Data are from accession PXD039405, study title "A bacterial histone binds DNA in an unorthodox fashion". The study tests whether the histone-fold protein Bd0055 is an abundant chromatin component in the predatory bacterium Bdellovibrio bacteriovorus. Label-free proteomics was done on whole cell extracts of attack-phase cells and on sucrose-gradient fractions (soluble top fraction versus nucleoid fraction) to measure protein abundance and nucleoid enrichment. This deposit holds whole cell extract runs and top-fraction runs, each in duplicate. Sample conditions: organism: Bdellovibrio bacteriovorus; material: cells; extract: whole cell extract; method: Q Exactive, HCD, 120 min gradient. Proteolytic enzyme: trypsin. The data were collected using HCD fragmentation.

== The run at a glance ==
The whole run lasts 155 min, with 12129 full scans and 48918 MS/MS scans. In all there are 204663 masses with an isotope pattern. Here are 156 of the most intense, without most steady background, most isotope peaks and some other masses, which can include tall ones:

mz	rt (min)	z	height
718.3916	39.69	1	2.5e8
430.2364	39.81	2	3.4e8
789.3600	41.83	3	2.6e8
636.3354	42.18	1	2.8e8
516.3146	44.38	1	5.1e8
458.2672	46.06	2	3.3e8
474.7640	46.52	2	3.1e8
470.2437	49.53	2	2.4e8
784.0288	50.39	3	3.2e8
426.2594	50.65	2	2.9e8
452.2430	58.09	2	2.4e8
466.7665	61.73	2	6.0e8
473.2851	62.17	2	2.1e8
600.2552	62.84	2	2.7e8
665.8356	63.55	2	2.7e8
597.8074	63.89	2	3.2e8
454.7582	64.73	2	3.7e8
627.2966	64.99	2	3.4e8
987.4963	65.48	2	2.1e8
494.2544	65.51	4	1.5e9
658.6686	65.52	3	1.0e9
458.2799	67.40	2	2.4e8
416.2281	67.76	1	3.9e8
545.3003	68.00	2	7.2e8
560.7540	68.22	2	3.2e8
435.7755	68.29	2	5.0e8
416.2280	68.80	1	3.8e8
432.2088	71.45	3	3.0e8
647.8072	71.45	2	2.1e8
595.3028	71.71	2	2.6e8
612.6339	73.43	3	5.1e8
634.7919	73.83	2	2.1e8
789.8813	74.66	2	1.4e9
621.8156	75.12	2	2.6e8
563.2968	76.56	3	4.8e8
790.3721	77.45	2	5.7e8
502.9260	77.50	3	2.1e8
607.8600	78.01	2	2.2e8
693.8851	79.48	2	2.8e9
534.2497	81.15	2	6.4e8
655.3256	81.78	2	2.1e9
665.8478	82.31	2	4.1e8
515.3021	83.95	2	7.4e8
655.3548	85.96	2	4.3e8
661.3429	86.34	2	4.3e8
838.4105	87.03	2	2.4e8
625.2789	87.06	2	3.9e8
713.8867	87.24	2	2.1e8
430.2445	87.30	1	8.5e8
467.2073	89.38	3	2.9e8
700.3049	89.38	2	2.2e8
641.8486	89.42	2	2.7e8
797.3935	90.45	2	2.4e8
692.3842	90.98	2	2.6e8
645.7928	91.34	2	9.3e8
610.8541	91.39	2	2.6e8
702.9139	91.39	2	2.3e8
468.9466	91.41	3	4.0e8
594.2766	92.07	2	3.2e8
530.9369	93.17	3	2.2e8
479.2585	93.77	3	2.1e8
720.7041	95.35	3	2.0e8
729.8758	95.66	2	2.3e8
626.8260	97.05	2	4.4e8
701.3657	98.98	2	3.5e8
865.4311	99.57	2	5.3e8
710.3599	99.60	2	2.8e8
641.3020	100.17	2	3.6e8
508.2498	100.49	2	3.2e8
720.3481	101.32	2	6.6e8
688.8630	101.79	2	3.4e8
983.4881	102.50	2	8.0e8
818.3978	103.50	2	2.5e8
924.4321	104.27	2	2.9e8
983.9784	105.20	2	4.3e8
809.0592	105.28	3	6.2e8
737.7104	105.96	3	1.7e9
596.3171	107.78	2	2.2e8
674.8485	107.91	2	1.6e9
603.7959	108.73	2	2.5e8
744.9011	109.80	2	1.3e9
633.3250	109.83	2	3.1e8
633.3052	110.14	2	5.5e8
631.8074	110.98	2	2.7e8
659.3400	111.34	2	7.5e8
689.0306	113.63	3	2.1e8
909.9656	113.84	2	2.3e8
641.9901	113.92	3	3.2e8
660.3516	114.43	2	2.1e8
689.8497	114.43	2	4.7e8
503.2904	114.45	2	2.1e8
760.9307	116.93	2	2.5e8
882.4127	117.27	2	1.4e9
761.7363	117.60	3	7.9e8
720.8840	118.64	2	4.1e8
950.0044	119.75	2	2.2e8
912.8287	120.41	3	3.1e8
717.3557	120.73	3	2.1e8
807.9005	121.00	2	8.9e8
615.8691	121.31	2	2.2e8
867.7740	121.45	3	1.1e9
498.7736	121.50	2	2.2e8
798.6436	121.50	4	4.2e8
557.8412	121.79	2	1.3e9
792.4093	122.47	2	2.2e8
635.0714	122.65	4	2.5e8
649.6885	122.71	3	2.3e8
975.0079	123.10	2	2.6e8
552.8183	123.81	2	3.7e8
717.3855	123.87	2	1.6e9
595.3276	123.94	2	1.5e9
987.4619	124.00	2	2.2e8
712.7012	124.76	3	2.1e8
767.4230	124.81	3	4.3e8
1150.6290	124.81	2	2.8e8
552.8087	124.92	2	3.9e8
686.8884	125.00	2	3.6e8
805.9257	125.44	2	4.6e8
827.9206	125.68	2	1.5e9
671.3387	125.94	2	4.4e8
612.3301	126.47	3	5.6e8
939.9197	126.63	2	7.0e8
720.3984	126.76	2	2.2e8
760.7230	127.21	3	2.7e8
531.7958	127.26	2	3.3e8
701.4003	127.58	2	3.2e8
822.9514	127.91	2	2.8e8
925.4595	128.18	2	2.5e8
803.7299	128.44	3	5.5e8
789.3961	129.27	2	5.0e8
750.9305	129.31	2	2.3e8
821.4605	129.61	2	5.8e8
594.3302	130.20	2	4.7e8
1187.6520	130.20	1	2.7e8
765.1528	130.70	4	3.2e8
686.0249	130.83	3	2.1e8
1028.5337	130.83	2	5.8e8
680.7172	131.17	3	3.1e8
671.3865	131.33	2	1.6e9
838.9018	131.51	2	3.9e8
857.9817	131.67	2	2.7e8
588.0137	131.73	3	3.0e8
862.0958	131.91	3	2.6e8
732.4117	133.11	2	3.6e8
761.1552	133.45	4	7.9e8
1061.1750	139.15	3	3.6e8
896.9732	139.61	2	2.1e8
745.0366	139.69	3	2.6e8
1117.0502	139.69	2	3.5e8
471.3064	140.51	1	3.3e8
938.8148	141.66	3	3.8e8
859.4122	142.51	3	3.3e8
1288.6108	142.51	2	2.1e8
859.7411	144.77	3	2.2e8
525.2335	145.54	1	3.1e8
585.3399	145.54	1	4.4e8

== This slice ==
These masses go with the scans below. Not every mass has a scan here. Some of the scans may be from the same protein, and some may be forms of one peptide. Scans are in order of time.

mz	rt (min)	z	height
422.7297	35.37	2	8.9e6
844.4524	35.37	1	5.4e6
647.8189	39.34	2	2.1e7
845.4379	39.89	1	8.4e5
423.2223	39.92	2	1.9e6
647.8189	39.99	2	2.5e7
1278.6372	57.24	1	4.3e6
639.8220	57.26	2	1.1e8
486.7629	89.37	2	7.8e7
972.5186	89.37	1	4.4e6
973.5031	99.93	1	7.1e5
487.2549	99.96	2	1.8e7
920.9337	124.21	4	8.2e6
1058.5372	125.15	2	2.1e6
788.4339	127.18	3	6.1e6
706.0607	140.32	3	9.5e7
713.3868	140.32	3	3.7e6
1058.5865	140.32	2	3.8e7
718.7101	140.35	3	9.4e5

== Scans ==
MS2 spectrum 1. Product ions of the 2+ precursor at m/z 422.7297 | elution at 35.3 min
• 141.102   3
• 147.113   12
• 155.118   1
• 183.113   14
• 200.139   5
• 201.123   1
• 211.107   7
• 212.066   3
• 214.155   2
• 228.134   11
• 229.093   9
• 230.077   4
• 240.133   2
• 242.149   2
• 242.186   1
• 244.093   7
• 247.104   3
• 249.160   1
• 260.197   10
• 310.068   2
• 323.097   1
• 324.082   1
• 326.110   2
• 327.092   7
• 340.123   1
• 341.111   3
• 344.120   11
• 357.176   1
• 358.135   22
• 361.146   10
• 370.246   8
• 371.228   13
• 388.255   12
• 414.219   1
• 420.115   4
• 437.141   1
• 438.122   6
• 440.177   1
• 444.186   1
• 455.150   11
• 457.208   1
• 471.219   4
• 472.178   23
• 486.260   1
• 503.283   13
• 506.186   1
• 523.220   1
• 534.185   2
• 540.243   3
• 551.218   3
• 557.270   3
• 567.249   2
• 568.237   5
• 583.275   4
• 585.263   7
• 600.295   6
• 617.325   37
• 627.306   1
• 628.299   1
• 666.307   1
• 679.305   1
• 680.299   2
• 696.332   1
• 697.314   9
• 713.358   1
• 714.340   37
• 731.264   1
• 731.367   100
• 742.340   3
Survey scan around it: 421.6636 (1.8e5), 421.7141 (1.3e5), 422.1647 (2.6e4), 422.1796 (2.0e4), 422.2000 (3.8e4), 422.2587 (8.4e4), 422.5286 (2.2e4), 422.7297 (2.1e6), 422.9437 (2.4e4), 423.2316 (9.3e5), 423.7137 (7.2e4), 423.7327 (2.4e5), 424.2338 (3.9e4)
Leading candidate: INNDQIK 0.99
Protein: Large ribosomal subunit protein uL11 (rplK, P62432)
Fragment annotation:
- y1, 147.113
- a2, 200.139
- b2-NH3, 211.107
- internal QI-CO, 214.155
- b2, 228.134
- internal NN, 229.093
- internal ND, 230.077
- internal QI, 242.149
- y2-H2O, 242.186
- internal DQ, 244.093
- y2, 260.197
- internal NND, 344.120
- internal DQI, 357.176
- internal NDQ, 358.135
- y3-H2O, 370.246
- y3-NH3, 371.228
- y3, 388.255
- prec-NH3^2, 414.219
- b4-NH3, 440.177
- b4, 457.208
- internal NDQI, 471.219
- internal NNDQ, 472.178
- y4-NH3, 486.260
- y4, 503.283
- a5, 557.270
- b5-H2O, 567.249
- b5-NH3, 568.237
- b5, 585.263
- y5-NH3, 600.295
- y5, 617.325
- y6-H2O, 713.358
- y6-NH3, 714.340
- y6, 731.367

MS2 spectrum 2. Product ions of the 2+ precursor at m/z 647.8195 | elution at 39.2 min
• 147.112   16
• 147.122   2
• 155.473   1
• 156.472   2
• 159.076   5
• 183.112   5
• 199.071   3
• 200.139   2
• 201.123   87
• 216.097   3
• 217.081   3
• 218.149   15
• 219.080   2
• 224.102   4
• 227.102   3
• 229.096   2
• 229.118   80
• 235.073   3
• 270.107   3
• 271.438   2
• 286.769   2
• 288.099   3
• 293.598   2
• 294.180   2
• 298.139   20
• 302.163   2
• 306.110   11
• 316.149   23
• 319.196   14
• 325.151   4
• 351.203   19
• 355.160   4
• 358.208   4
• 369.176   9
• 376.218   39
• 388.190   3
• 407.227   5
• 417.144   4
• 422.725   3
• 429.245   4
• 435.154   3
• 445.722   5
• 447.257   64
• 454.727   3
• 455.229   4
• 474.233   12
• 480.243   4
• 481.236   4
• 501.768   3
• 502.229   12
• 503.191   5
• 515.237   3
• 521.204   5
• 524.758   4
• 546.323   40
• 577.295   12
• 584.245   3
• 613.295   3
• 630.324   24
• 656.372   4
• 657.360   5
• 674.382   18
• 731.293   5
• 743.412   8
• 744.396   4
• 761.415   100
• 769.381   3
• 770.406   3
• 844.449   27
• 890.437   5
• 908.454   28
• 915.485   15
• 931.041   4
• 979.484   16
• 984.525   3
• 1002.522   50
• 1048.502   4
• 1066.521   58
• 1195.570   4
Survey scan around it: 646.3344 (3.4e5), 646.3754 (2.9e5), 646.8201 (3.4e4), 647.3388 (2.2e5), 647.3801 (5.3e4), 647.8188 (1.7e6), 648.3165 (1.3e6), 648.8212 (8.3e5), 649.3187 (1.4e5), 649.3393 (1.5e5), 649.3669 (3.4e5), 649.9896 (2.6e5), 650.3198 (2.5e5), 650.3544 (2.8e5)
Leading candidate: VESAM(+15.99)SQVAGTAK 0.99
Protein: Large ribosomal subunit protein uL11 (rplK, P62432)
Fragment annotation:
- y1, 147.112
- internal SA, 159.076
- internal ES-H2O, 199.071
- y2-H2O, 200.139
- a2, 201.123
- internal SQ, 216.097
- internal ES, 217.081
- y2, 218.149
- internal AM(+15.99), 219.080
- b2, 229.118
- internal M(+15.99)S, 235.073
- internal SAM(+15.99)-H2O, 288.099
- b3-H2O, 298.139
- internal SAM(+15.99), 306.110
- b3, 316.149
- y3, 319.196
- y4-H2O, 358.208
- b4-H2O, 369.176
- y4, 376.218
- y9-CH4SO^2, 422.725
- y5-H2O, 429.245
- internal ESAM(+15.99), 435.154
- y9-H2O^2, 445.722
- y5, 447.257
- y9^2, 454.727
- y10-H2O^2, 481.236
- y11-H2O^2, 524.758
- y6, 546.323
- y7-H2O, 656.372
- y7-NH3, 657.360
- y7, 674.382
- b7-H2O, 731.293
- y8-H2O, 743.412
- y8-NH3, 744.396
- y8, 761.415
- y9-CH4SO, 844.449
- y9-H2O, 890.437
- y9, 908.454
- y10-CH4SO, 915.485
- y10, 979.484
- y11-CH4SO, 1002.522
- y11-H2O, 1048.502
- y11, 1066.521
- y12, 1195.570

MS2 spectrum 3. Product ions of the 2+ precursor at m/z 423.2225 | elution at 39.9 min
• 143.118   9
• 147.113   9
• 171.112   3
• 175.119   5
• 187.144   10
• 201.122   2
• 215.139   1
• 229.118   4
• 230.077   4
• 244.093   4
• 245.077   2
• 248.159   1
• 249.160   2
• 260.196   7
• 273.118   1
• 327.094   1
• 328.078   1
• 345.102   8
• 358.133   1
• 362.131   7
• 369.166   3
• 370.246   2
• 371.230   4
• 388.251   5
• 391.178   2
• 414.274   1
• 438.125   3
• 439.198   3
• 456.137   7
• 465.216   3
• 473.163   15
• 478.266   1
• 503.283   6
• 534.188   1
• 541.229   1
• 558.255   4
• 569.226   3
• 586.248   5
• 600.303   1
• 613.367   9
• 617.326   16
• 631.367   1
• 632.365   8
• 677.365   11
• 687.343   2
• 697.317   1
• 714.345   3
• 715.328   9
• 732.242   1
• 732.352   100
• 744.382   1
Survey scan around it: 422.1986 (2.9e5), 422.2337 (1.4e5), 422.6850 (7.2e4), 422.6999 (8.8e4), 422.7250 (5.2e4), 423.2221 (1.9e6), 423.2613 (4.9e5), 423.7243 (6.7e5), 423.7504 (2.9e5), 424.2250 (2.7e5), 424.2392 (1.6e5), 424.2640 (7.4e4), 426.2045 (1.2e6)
Compared with scan 1, this peptide measures about 0.99 Da heavier. Recurring here: that scan's y1, y2, y3, y4 and y5. Shifted by that mass: that scan's b2 to 229.118, b5 to 586.248, y6 to 732.352.
Leading candidate: IN(+0.98)NDQIK 0.99
Protein: Large ribosomal subunit protein uL11 (rplK, P62432)
Fragment annotation:
- y1, 147.113
- a2, 201.122
- b2, 229.118
- internal N(+0.98)N, 230.077
- internal DQ, 244.093
- y2, 260.196
- internal N(+0.98)ND, 345.102
- internal NDQ, 358.133
- y3-H2O, 370.246
- y3-NH3, 371.230
- y3, 388.251
- internal N(+0.98)NDQ, 473.163
- y4, 503.283
- a5, 558.255
- b5-NH3, 569.226
- b5, 586.248
- y5-NH3, 600.303
- y5, 617.326
- y6-H2O, 714.345
- y6-NH3, 715.328
- y6, 732.352

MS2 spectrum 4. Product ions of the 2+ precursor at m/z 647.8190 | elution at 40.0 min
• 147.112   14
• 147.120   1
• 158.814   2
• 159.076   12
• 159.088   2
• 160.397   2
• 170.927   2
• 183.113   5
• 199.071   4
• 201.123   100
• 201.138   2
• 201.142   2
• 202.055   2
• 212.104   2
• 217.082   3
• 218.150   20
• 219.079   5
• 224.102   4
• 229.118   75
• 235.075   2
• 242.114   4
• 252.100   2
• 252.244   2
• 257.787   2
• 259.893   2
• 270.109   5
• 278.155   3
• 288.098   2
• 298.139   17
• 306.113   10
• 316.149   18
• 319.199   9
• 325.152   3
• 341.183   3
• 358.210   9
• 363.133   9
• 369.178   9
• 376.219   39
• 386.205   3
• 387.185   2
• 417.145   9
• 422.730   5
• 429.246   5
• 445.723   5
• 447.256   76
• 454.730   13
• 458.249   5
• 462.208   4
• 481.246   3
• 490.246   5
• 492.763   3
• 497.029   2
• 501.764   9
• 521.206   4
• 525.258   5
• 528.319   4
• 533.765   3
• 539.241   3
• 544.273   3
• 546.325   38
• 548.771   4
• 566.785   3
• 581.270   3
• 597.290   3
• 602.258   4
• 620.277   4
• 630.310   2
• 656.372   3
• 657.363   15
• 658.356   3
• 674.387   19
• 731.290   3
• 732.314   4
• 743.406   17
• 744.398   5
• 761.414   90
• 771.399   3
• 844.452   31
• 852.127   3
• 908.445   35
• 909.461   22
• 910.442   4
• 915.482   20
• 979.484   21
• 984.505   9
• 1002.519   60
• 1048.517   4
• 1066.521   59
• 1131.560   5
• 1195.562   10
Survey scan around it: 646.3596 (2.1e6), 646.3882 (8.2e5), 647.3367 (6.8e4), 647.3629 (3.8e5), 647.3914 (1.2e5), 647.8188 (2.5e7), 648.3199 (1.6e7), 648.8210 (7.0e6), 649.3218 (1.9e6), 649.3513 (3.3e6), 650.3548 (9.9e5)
Same precursor as scan 2. The peaks in common include scan 2's y6, y7, y8, y9, y9^2, y10, y11 and y12.
Leading candidate: VESAM(+15.99)SQVAGTAK 0.99
Protein: Large ribosomal subunit protein uL11 (rplK, P62432)
Fragment annotation:
- y1, 147.112
- internal SA, 159.076
- internal ES-H2O, 199.071
- a2, 201.123
- internal ES, 217.082
- y2, 218.150
- internal AM(+15.99), 219.079
- b2, 229.118
- internal M(+15.99)S, 235.075
- b3-H2O, 298.139
- internal SAM(+15.99), 306.113
- b3, 316.149
- y3, 319.199
- y4-H2O, 358.210
- internal M(+15.99)SQ, 363.133
- b4-H2O, 369.178
- y4, 376.219
- internal SQVA, 386.205
- b4, 387.185
- y9-CH4SO^2, 422.730
- y5-H2O, 429.246
- y9-H2O^2, 445.723
- y5, 447.256
- y9^2, 454.730
- y10-CH4SO^2, 458.249
- y10-H2O^2, 481.246
- y10^2, 490.246
- y11-CH4SO^2, 501.764
- y11-NH3^2, 525.258
- y6-H2O, 528.319
- y11^2, 533.765
- y6, 546.325
- y7-H2O, 656.372
- y7-NH3, 657.363
- y7, 674.387
- y8-H2O, 743.406
- y8-NH3, 744.398
- y8, 761.414
- y9-CH4SO, 844.452
- y9, 908.445
- y10, 979.484
- y11-CH4SO, 1002.519
- y11-H2O, 1048.517
- y11, 1066.521
- y12-CH4SO, 1131.560
- y12, 1195.562

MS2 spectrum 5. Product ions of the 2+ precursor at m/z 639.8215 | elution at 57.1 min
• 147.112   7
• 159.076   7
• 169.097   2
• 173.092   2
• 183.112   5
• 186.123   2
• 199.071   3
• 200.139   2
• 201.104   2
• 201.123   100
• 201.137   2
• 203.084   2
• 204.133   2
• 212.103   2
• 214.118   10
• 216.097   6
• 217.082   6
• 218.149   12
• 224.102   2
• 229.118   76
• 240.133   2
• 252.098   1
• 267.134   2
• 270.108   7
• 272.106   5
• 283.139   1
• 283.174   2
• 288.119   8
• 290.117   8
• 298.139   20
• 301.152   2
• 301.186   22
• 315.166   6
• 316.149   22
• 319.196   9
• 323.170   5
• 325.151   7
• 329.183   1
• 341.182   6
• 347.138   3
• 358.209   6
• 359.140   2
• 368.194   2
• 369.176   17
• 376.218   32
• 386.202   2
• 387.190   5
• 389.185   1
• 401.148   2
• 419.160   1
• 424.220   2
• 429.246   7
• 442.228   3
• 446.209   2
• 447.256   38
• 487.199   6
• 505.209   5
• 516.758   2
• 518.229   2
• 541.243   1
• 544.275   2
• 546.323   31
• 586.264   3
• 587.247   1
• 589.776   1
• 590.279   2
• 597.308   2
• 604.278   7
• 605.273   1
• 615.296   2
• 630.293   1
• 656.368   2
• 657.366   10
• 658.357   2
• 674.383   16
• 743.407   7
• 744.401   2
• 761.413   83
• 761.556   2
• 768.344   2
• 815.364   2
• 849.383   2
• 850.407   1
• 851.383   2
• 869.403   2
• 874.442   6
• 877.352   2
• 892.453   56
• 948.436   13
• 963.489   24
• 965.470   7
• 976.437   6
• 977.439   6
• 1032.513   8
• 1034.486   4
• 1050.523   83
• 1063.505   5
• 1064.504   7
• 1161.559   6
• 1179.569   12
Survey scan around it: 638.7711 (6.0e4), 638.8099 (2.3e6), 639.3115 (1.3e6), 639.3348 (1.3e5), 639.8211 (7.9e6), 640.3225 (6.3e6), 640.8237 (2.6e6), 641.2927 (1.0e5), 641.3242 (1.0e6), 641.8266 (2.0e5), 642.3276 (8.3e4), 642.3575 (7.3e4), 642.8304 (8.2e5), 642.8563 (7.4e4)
Relative to scan 4, the neutral mass is about 15.99 Da lighter. Shared peaks include scan 4's y1, y2, y3, y4, y5, y6, y7 and y8. Shifted by that mass: scan 4's y9 to 892.453, y10 to 963.489, y11 to 1050.523, y12 to 1179.569.
Leading candidate: VESAMSQVAGTAK 0.99
Protein: Large ribosomal subunit protein uL11 (rplK, P62432)
Fragment annotation:
- y1, 147.112
- internal SA, 159.076
- internal TA, 173.092
- internal ES-H2O, 199.071
- y2-H2O, 200.139
- a2, 201.123
- internal AM, 203.084
- internal SQ, 216.097
- internal ES, 217.082
- y2, 218.149
- b2, 229.118
- internal ESA-H2O, 270.108
- internal SAM-H2O, 272.106
- internal ESA, 288.119
- internal SAM, 290.117
- b3-H2O, 298.139
- internal AGTA, 301.152
- y3-H2O, 301.186
- internal SQV, 315.166
- b3, 316.149
- y3, 319.196
- y7-NH3^2, 329.183
- internal MSQ, 347.138
- y4-H2O, 358.209
- b4-H2O, 369.176
- y4, 376.218
- internal SQVA, 386.202
- b4, 387.190
- internal ESAM, 419.160
- y5-H2O, 429.246
- internal MSQV, 446.209
- y5, 447.256
- y11-H2O^2, 516.758
- b5, 518.229
- y6, 546.323
- b6-H2O, 587.247
- y7-H2O, 656.368
- y7, 674.383
- y8-H2O, 743.407
- y8, 761.413
- b8-NH3, 815.364
- y9-H2O, 874.442
- y9, 892.453
- y10, 963.489
- y11-H2O, 1032.513
- y11, 1050.523
- y12-H2O, 1161.559
- y12, 1179.569

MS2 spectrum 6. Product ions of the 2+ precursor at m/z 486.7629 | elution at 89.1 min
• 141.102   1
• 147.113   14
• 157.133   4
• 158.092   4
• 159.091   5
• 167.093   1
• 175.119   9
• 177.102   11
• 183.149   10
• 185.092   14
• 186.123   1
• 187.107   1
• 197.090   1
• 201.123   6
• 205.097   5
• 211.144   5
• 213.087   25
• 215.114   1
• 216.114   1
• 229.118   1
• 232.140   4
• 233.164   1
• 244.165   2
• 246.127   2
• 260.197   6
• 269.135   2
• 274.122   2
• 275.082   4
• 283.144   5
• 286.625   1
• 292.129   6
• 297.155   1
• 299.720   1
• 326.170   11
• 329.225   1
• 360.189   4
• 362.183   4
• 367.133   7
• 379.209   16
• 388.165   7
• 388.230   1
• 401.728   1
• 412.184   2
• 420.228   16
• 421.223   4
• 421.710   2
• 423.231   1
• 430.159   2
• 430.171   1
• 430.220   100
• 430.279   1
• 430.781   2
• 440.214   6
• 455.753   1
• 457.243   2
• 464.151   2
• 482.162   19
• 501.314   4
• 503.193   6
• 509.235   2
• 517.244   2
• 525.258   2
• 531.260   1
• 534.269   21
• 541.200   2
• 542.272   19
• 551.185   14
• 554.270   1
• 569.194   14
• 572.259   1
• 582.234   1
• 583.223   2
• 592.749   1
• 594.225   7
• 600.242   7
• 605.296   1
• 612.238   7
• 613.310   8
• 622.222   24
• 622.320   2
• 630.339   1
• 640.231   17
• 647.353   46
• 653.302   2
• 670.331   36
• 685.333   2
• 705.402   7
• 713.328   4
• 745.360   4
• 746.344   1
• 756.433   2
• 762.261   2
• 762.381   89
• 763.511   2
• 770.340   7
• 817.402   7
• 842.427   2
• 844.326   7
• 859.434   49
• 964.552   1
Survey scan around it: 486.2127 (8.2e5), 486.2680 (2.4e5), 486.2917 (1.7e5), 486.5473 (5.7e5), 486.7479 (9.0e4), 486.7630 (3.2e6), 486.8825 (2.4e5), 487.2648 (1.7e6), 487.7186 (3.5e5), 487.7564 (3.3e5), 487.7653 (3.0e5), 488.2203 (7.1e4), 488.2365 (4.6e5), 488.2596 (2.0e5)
Leading candidate: LPDLNC(+57.02)LK 0.99
Protein: Large ribosomal subunit protein uL11 (rplK, P62432)
Fragment annotation:
- y1, 147.113
- a2, 183.149
- internal PD-CO, 185.092
- internal DL-CO, 201.123
- b2, 211.144
- internal PD, 213.087
- internal DL, 229.118
- internal C(+57.02)L-CO, 246.127
- y2, 260.197
- internal C(+57.02)L, 274.122
- internal NC(+57.02), 275.082
- b3, 326.170
- internal LNC(+57.02), 388.165
- y3, 420.228
- y7-NH3^2, 421.710
- y7^2, 430.220
- internal PDLN, 440.214
- internal DLNC(+57.02), 503.193
- y4-NH3, 517.244
- y4, 534.269
- internal PDLNC(+57.02), 600.242
- y5, 647.353
- a6, 685.333
- b6, 713.328
- y6-NH3, 745.360
- y6, 762.381
- y7, 859.434

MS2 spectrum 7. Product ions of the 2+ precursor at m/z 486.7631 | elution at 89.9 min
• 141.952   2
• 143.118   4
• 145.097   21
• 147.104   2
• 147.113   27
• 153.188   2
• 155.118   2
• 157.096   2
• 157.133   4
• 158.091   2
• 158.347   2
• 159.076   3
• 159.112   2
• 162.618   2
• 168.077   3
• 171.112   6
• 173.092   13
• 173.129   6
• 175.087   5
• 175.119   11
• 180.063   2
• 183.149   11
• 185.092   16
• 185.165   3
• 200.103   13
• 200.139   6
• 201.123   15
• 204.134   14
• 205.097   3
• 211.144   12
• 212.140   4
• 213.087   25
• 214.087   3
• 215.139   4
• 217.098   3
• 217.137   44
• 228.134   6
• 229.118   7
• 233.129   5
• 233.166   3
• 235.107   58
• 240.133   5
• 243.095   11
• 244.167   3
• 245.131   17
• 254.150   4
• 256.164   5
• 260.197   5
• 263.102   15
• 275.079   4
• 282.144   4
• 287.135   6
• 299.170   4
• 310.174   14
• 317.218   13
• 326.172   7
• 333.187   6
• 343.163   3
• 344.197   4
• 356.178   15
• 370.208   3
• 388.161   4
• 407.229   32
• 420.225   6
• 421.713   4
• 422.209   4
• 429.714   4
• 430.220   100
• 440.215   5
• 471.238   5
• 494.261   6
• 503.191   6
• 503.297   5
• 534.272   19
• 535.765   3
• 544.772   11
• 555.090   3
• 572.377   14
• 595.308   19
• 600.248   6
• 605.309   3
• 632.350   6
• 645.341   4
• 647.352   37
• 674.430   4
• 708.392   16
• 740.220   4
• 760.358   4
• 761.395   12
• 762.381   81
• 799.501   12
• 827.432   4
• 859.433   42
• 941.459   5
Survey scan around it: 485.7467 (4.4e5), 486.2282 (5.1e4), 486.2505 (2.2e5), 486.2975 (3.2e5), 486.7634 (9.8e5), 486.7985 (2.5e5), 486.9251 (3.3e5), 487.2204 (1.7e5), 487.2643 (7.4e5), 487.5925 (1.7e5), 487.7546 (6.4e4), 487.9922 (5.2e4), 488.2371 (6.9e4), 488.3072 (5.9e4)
Same precursor as scan 6. Shared peaks include that scan's y1, y2, y3, y4, y5, y6, y7 and y7^2.
Leading candidate: LPDLNC(+57.02)LK 0.99
Protein: Large ribosomal subunit protein uL11 (rplK, P62432)
Fragment annotation:
- y1, 147.113
- a2, 183.149
- b2, 211.144
- y2, 260.197
- b3, 326.172
- internal DLN, 343.163
- y3, 420.225
- y7^2, 430.220
- internal PDLN, 440.215
- internal DLNC(+57.02), 503.191
- y4, 534.272
- internal PDLNC(+57.02), 600.248
- y5, 647.352
- y6, 762.381
- y7, 859.433

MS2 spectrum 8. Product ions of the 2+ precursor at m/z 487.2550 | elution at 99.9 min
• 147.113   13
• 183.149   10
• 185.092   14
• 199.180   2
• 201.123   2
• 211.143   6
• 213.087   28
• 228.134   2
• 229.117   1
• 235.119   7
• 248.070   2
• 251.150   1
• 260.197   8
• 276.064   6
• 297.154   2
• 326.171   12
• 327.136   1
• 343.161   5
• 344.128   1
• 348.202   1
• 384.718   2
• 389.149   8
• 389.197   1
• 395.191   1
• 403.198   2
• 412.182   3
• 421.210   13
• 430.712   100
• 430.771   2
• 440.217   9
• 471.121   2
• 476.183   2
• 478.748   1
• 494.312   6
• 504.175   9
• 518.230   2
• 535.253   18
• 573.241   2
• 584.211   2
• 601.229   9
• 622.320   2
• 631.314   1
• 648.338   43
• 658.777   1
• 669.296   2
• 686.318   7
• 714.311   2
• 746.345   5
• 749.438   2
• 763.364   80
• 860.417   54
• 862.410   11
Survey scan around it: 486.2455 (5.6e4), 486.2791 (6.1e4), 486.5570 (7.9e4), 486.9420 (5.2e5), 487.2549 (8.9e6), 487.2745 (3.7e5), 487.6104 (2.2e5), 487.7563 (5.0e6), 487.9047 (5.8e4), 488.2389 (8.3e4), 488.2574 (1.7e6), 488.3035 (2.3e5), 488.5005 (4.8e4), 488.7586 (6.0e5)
Relative to scan 7, the neutral mass is about 0.98 Da heavier. Recurring here: that scan's b2, b3, y1 and y2. Moved by the same mass, divided by the ion's charge: scan 7's y4 to 535.253, y5 to 648.338, y6 to 763.364, y7 to 860.417, y7^2 to 430.712.
Leading candidate: LPDLN(+0.98)C(+57.02)LK 0.98
Protein: Large ribosomal subunit protein uL11 (rplK, P62432)
Fragment annotation:
- y1, 147.113
- a2, 183.149
- internal PD-CO, 185.092
- internal DL-CO, 201.123
- b2, 211.143
- internal PD, 213.087
- internal DL, 229.117
- internal N(+0.98)C(+57.02)-CO, 248.070
- y2, 260.197
- internal N(+0.98)C(+57.02), 276.064
- b3, 326.171
- internal LN(+0.98)C(+57.02), 389.149
- y3-NH3, 403.198
- y7^2, 430.712
- internal DLN(+0.98)C(+57.02), 504.175
- y4-NH3, 518.230
- y4, 535.253
- internal PDLN(+0.98)C(+57.02), 601.229
- y5-NH3, 631.314
- y5, 648.338
- a6, 686.318
- b6, 714.311
- y6-NH3, 746.345
- y6, 763.364
- y7, 860.417

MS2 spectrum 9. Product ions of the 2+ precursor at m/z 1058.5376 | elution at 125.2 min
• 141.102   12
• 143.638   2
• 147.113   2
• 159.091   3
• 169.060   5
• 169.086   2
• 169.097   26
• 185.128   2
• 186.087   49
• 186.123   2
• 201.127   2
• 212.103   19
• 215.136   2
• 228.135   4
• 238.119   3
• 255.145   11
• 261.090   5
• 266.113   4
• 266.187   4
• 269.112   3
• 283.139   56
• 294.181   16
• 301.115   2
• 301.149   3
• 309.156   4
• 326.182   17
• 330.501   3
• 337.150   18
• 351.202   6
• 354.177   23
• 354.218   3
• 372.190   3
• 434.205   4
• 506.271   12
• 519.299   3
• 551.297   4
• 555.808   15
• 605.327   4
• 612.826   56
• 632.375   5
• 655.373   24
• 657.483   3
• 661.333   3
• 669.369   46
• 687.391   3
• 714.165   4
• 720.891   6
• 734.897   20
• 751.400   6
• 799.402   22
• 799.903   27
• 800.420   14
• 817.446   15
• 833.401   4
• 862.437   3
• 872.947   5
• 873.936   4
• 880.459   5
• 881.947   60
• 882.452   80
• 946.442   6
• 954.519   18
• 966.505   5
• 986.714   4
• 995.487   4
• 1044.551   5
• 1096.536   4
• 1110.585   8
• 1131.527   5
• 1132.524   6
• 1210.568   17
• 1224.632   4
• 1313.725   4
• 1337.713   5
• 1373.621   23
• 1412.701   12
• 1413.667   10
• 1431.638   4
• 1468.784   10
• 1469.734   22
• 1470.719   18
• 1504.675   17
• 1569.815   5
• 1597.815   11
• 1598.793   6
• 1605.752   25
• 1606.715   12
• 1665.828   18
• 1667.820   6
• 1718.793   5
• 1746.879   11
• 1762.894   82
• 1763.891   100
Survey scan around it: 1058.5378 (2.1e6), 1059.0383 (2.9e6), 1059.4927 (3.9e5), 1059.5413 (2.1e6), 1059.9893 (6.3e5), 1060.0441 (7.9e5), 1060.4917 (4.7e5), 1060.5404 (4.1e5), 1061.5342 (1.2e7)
Leading candidate: ANPAPPVGPALGQHGVNIMEF 0.80 or another sequence or form 0.20
Protein: Large ribosomal subunit protein uL11 (rplK, P62432), if the peptide is right
Fragment annotation:
- b2-NH3, 169.060
- b2, 186.087
- a3, 255.145
- b3-NH3, 266.113
- b3, 283.139
- internal PPV, 294.181
- a4, 326.182
- b4-NH3, 337.150
- internal PPVG, 351.202
- b4, 354.177
- b5-NH3, 434.205
- y17-H2O^2, 872.947
- y17^2, 881.947
- y17^2 iso1, 882.452
- y8, 946.442
- y10, 1131.527
- y10 iso1, 1132.524
- y13, 1412.701
- y14, 1469.734
- y16, 1665.828
- y17, 1762.894
- y17 iso1, 1763.891

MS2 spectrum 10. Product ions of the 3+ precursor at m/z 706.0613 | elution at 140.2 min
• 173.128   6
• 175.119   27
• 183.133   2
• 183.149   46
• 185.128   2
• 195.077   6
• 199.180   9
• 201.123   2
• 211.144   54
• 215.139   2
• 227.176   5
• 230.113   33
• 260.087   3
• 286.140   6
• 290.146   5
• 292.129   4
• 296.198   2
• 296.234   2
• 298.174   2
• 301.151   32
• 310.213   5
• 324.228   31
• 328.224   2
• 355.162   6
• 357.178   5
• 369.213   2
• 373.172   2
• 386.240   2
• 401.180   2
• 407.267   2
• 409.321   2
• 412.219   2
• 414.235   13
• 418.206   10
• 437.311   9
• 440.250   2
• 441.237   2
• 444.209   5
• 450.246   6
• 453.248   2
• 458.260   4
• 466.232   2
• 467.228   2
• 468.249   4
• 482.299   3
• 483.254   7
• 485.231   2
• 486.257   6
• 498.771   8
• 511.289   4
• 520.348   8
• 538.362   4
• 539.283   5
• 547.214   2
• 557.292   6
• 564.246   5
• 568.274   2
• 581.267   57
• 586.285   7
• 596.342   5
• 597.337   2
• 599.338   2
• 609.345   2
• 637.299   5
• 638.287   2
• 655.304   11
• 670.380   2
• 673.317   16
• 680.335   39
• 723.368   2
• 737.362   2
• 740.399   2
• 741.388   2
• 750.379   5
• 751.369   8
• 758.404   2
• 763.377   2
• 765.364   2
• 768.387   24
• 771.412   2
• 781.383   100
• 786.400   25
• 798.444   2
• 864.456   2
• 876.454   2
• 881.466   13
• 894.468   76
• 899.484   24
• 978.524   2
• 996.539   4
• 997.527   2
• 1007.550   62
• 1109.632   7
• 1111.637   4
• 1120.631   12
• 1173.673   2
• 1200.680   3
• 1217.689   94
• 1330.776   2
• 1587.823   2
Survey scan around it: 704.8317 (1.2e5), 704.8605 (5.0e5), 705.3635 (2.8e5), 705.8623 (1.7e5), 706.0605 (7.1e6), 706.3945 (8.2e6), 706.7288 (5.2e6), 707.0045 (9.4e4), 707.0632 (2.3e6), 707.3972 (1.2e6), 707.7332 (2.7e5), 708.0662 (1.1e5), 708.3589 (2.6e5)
Leading candidate: TQALGDSIIPIIITVYQDR 0.99
Protein: Large ribosomal subunit protein uL11 (rplK, P62432)
Fragment annotation:
- internal SI-CO, 173.128
- y1, 175.119
- internal IP-CO, 183.149
- internal AL, 185.128
- internal II-CO, 199.180
- internal SI, 201.123
- internal IP, 211.144
- internal IT, 215.139
- internal II, 227.176
- b2, 230.113
- internal GDS, 260.087
- internal LGD, 286.140
- y2, 290.146
- internal YQ, 292.129
- b3, 301.151
- internal IIT-H2O, 310.213
- internal IIP, 324.228
- internal IIT, 328.224
- internal ALGD, 357.178
- internal LGDS, 373.172
- a4, 386.240
- y3-NH3, 401.180
- b4, 414.235
- y3, 418.206
- internal IIPI, 437.311
- b5-H2O, 453.248
- internal PIIIT, 538.362
- y4-NH3, 564.246
- b6-H2O, 568.274
- y4, 581.267
- b6, 586.285
- y10^2, 609.345
- b7-H2O, 655.304
- b7, 673.317
- y5, 680.335
- a8, 758.404
- y6-H2O, 763.377
- b8-H2O, 768.387
- y6, 781.383
- b8, 786.400
- y7-H2O, 876.454
- b9-H2O, 881.466
- y7, 894.468
- b9, 899.484
- b10-H2O, 978.524
- b10, 996.539
- y8, 1007.550
- y9, 1120.631
- y10, 1217.689
- y11, 1330.776

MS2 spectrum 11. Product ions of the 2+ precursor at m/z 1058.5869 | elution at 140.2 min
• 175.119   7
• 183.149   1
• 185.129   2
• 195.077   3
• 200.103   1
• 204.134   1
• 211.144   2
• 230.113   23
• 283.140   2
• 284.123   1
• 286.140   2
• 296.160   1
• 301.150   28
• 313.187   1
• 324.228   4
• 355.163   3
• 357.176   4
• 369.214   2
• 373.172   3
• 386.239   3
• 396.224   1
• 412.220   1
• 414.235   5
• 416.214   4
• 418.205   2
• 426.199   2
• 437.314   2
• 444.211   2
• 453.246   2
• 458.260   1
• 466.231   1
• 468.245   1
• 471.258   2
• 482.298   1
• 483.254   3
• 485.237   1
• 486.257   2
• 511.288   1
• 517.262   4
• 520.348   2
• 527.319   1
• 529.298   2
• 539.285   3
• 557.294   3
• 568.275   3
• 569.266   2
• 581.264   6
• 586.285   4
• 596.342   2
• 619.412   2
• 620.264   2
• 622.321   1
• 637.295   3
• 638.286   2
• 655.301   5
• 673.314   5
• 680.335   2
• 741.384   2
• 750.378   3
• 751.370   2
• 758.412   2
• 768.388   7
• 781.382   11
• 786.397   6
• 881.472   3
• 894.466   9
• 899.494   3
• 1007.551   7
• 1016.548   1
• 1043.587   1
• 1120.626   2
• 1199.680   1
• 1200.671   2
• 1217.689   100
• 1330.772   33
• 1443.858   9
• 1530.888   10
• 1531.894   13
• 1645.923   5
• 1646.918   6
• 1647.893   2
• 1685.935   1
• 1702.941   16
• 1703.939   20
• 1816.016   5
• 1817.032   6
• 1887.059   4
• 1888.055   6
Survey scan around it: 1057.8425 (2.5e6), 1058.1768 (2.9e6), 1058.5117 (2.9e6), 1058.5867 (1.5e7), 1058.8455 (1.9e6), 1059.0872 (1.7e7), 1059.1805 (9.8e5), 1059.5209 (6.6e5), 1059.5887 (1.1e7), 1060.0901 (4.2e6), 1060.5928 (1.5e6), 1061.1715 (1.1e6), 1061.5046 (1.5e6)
Same neutral mass as scan 10, at another charge and at about the same time. Shared peaks include that scan's y4, y5, y6, y7, y8, y9, y10 and y11.
Leading candidate: TQALGDSIIPIIITVYQDR 0.99
Protein: Large ribosomal subunit protein uL11 (rplK, P62432)
Fragment annotation:
- y1, 175.119
- internal IP-CO, 183.149
- internal AL, 185.129
- internal QA, 200.103
- internal IP, 211.144
- b2, 230.113
- b3-H2O, 283.140
- b3-NH3, 284.123
- internal LGD, 286.140
- b3, 301.150
- internal QAL, 313.187
- internal IIP, 324.228
- internal ALGD, 357.176
- internal LGDS, 373.172
- a4, 386.239
- b4-H2O, 396.224
- b4, 414.235
- y3, 418.205
- internal IIPI, 437.314
- b5-H2O, 453.246
- b5, 471.258
- b6-H2O, 568.275
- y4, 581.264
- b6, 586.285
- b7-H2O, 655.301
- b7, 673.314
- y5, 680.335
- b8-H2O, 768.388
- y6, 781.382
- b8, 786.397
- b9-H2O, 881.472
- y7, 894.466
- b9, 899.494
- y8, 1007.551
- y9, 1120.626
- y10-H2O, 1199.680
- y10-NH3, 1200.671
- y10, 1217.689
- y11, 1330.772
- y12, 1443.858
- y13, 1530.888
- y13 iso1, 1531.894
- y14, 1645.923
- y14 iso1, 1646.918
- y15, 1702.941
- y15 iso1, 1703.939
- y16, 1816.016
- y16 iso1, 1817.032
- y17, 1887.059
- y17 iso1, 1888.055

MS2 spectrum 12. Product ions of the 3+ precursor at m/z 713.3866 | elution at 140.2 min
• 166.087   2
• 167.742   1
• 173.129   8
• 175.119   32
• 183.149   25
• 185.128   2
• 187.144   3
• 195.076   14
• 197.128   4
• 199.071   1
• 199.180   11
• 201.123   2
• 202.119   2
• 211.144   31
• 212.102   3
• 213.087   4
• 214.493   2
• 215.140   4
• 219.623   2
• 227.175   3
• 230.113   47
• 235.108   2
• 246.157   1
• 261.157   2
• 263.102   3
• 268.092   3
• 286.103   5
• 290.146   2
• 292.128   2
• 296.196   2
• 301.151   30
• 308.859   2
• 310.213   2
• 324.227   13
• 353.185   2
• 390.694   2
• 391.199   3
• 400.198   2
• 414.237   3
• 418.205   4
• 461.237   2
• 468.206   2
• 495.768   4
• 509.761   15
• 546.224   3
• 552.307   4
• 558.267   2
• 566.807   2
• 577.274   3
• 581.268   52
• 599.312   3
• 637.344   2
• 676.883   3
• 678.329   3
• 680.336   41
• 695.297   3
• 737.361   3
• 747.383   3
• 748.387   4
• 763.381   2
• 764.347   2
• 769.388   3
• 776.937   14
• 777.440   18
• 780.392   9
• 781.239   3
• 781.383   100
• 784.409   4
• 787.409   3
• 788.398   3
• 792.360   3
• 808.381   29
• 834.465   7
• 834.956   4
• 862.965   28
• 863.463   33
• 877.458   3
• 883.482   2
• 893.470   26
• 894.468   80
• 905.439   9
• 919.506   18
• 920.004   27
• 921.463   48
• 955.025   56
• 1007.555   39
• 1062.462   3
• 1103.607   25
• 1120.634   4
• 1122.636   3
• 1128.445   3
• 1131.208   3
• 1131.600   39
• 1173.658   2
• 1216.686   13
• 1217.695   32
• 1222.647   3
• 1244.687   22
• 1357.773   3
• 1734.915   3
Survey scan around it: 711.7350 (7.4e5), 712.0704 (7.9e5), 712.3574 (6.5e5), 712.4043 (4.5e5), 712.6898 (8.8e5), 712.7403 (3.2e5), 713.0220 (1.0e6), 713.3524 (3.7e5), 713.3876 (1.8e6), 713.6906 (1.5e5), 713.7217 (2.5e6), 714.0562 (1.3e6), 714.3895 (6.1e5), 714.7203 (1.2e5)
Compared with scan 10, the neutral mass is about 21.98 Da heavier. Recurring here: scan 10's y3, y4, y5, y6, y7, y8, y9 and y10. Moved by the same mass: that scan's b7 to 695.297, b8 to 808.381, b9 to 921.463.
Leading candidate: TQALGDSIIPIIITVYQDR + a sodium ion in place of a proton (+21.982 Da) (site open) 0.90
Protein: Large ribosomal subunit protein uL11 (rplK, P62432)
Fragment annotation:
- internal SI-CO, 173.129
- y1, 175.119
- internal IP-CO, 183.149
- internal AL, 185.128
- internal IT-CO, 187.144
- internal IT-H2O, 197.128
- internal II-CO, 199.180
- internal SI, 201.123
- a2, 202.119
- internal IP, 211.144
- b2-H2O, 212.102
- b2-NH3, 213.087
- internal IT, 215.140
- internal II, 227.175
- b2, 230.113
- y2, 290.146
- internal YQ, 292.128
- b3, 301.151
- internal IIP, 324.227
- y6^2, 391.199
- y3-H2O, 400.198
- b4, 414.237
- y3, 418.205
- y8-NH3^2, 495.768
- y9-NH3^2, 552.307
- y4, 581.268
- y5, 680.336
- b7, 695.297
- y6-H2O, 763.381
- a8, 780.392
- y6, 781.383
- b8, 808.381
- y15^2, 862.965
- y15^2 iso1, 863.463
- a9, 893.470
- y7, 894.468
- y16^2, 919.506
- y16^2 iso1, 920.004
- b9, 921.463
- y17^2, 955.025
- y8, 1007.555
- y9-NH3, 1103.607
- y9, 1120.634
- b11, 1131.600
- a12, 1216.686
- y10, 1217.695
- b12, 1244.687
- b13, 1357.773

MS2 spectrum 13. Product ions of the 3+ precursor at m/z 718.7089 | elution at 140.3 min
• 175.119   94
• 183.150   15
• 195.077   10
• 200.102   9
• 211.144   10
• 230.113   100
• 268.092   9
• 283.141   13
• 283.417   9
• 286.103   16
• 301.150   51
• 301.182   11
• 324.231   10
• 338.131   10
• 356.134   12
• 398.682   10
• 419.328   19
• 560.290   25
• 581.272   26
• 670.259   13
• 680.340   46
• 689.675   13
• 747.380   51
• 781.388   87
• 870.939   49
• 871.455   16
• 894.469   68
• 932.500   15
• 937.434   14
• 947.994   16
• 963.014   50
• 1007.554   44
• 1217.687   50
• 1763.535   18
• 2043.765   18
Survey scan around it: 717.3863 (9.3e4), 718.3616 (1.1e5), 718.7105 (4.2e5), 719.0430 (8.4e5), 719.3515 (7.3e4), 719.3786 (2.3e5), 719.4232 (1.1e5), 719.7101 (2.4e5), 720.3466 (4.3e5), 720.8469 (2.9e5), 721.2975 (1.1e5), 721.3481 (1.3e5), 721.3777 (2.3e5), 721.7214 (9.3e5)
Against scan 10, this peptide measures about 37.94 Da heavier. Shared peaks include that scan's b3, y1, y4, y5, y6, y7, y8 and y10. Shifted by that mass: scan 10's b9 to 937.434.
Leading candidate: TQALGDSIIPIIITVYQDR with a calcium ion in place of two protons (+37.947 Da) (unlocalised) 0.90
Protein: Large ribosomal subunit protein uL11 (rplK, P62432)
Fragment annotation:
- y1, 175.119
- internal IP-CO, 183.150
- internal QA, 200.102
- internal IP, 211.144
- b2, 230.113
- b3-H2O, 283.141
- b3, 301.150
- internal IIP, 324.231
- y4, 581.272
- y5, 680.340
- y6, 781.388
- y15^2, 870.939
- y7, 894.469
- b9, 937.434
- y17^2, 963.014
- y8, 1007.554
- y10, 1217.687

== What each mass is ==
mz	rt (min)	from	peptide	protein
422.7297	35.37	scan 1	INNDQIK	rplK
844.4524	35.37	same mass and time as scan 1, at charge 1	INNDQIK	rplK
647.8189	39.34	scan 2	VESAM(+15.99)SQVAGTAK	rplK
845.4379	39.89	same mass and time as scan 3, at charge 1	IN(+0.98)NDQIK	rplK
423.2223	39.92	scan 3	IN(+0.98)NDQIK	rplK
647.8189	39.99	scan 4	VESAM(+15.99)SQVAGTAK	rplK
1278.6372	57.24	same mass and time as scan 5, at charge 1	VESAMSQVAGTAK	rplK
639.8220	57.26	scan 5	VESAMSQVAGTAK	rplK
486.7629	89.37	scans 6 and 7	LPDLNC(+57.02)LK	rplK
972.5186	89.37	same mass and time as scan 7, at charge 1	LPDLNC(+57.02)LK	rplK
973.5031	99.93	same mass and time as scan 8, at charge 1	LPDLN(+0.98)C(+57.02)LK	rplK
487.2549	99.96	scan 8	LPDLN(+0.98)C(+57.02)LK	rplK
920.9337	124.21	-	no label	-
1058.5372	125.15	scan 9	ANPAPPVGPALGQHGVNIMEF (uncertain)	rplK, if the peptide is right
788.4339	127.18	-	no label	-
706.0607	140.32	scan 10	TQALGDSIIPIIITVYQDR	rplK
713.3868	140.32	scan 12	TQALGDSIIPIIITVYQDR with a sodium ion in place of a proton (+21.982 Da) (unlocalised)	rplK
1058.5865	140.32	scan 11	TQALGDSIIPIIITVYQDR	rplK
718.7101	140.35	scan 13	TQALGDSIIPIIITVYQDR plus a calcium ion in place of two protons (+37.947 Da), site not determined	rplK

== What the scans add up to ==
- Scans 1, 2, 3, 4, 5, 6, 7, 8, 10, 11, 12 and 13: 4 peptides of Large ribosomal subunit protein uL11 (rplK, P62432). These scans cover residues 46-64, 100-106 and 113-133 of its 140 residues. Scan 9 may belong here too.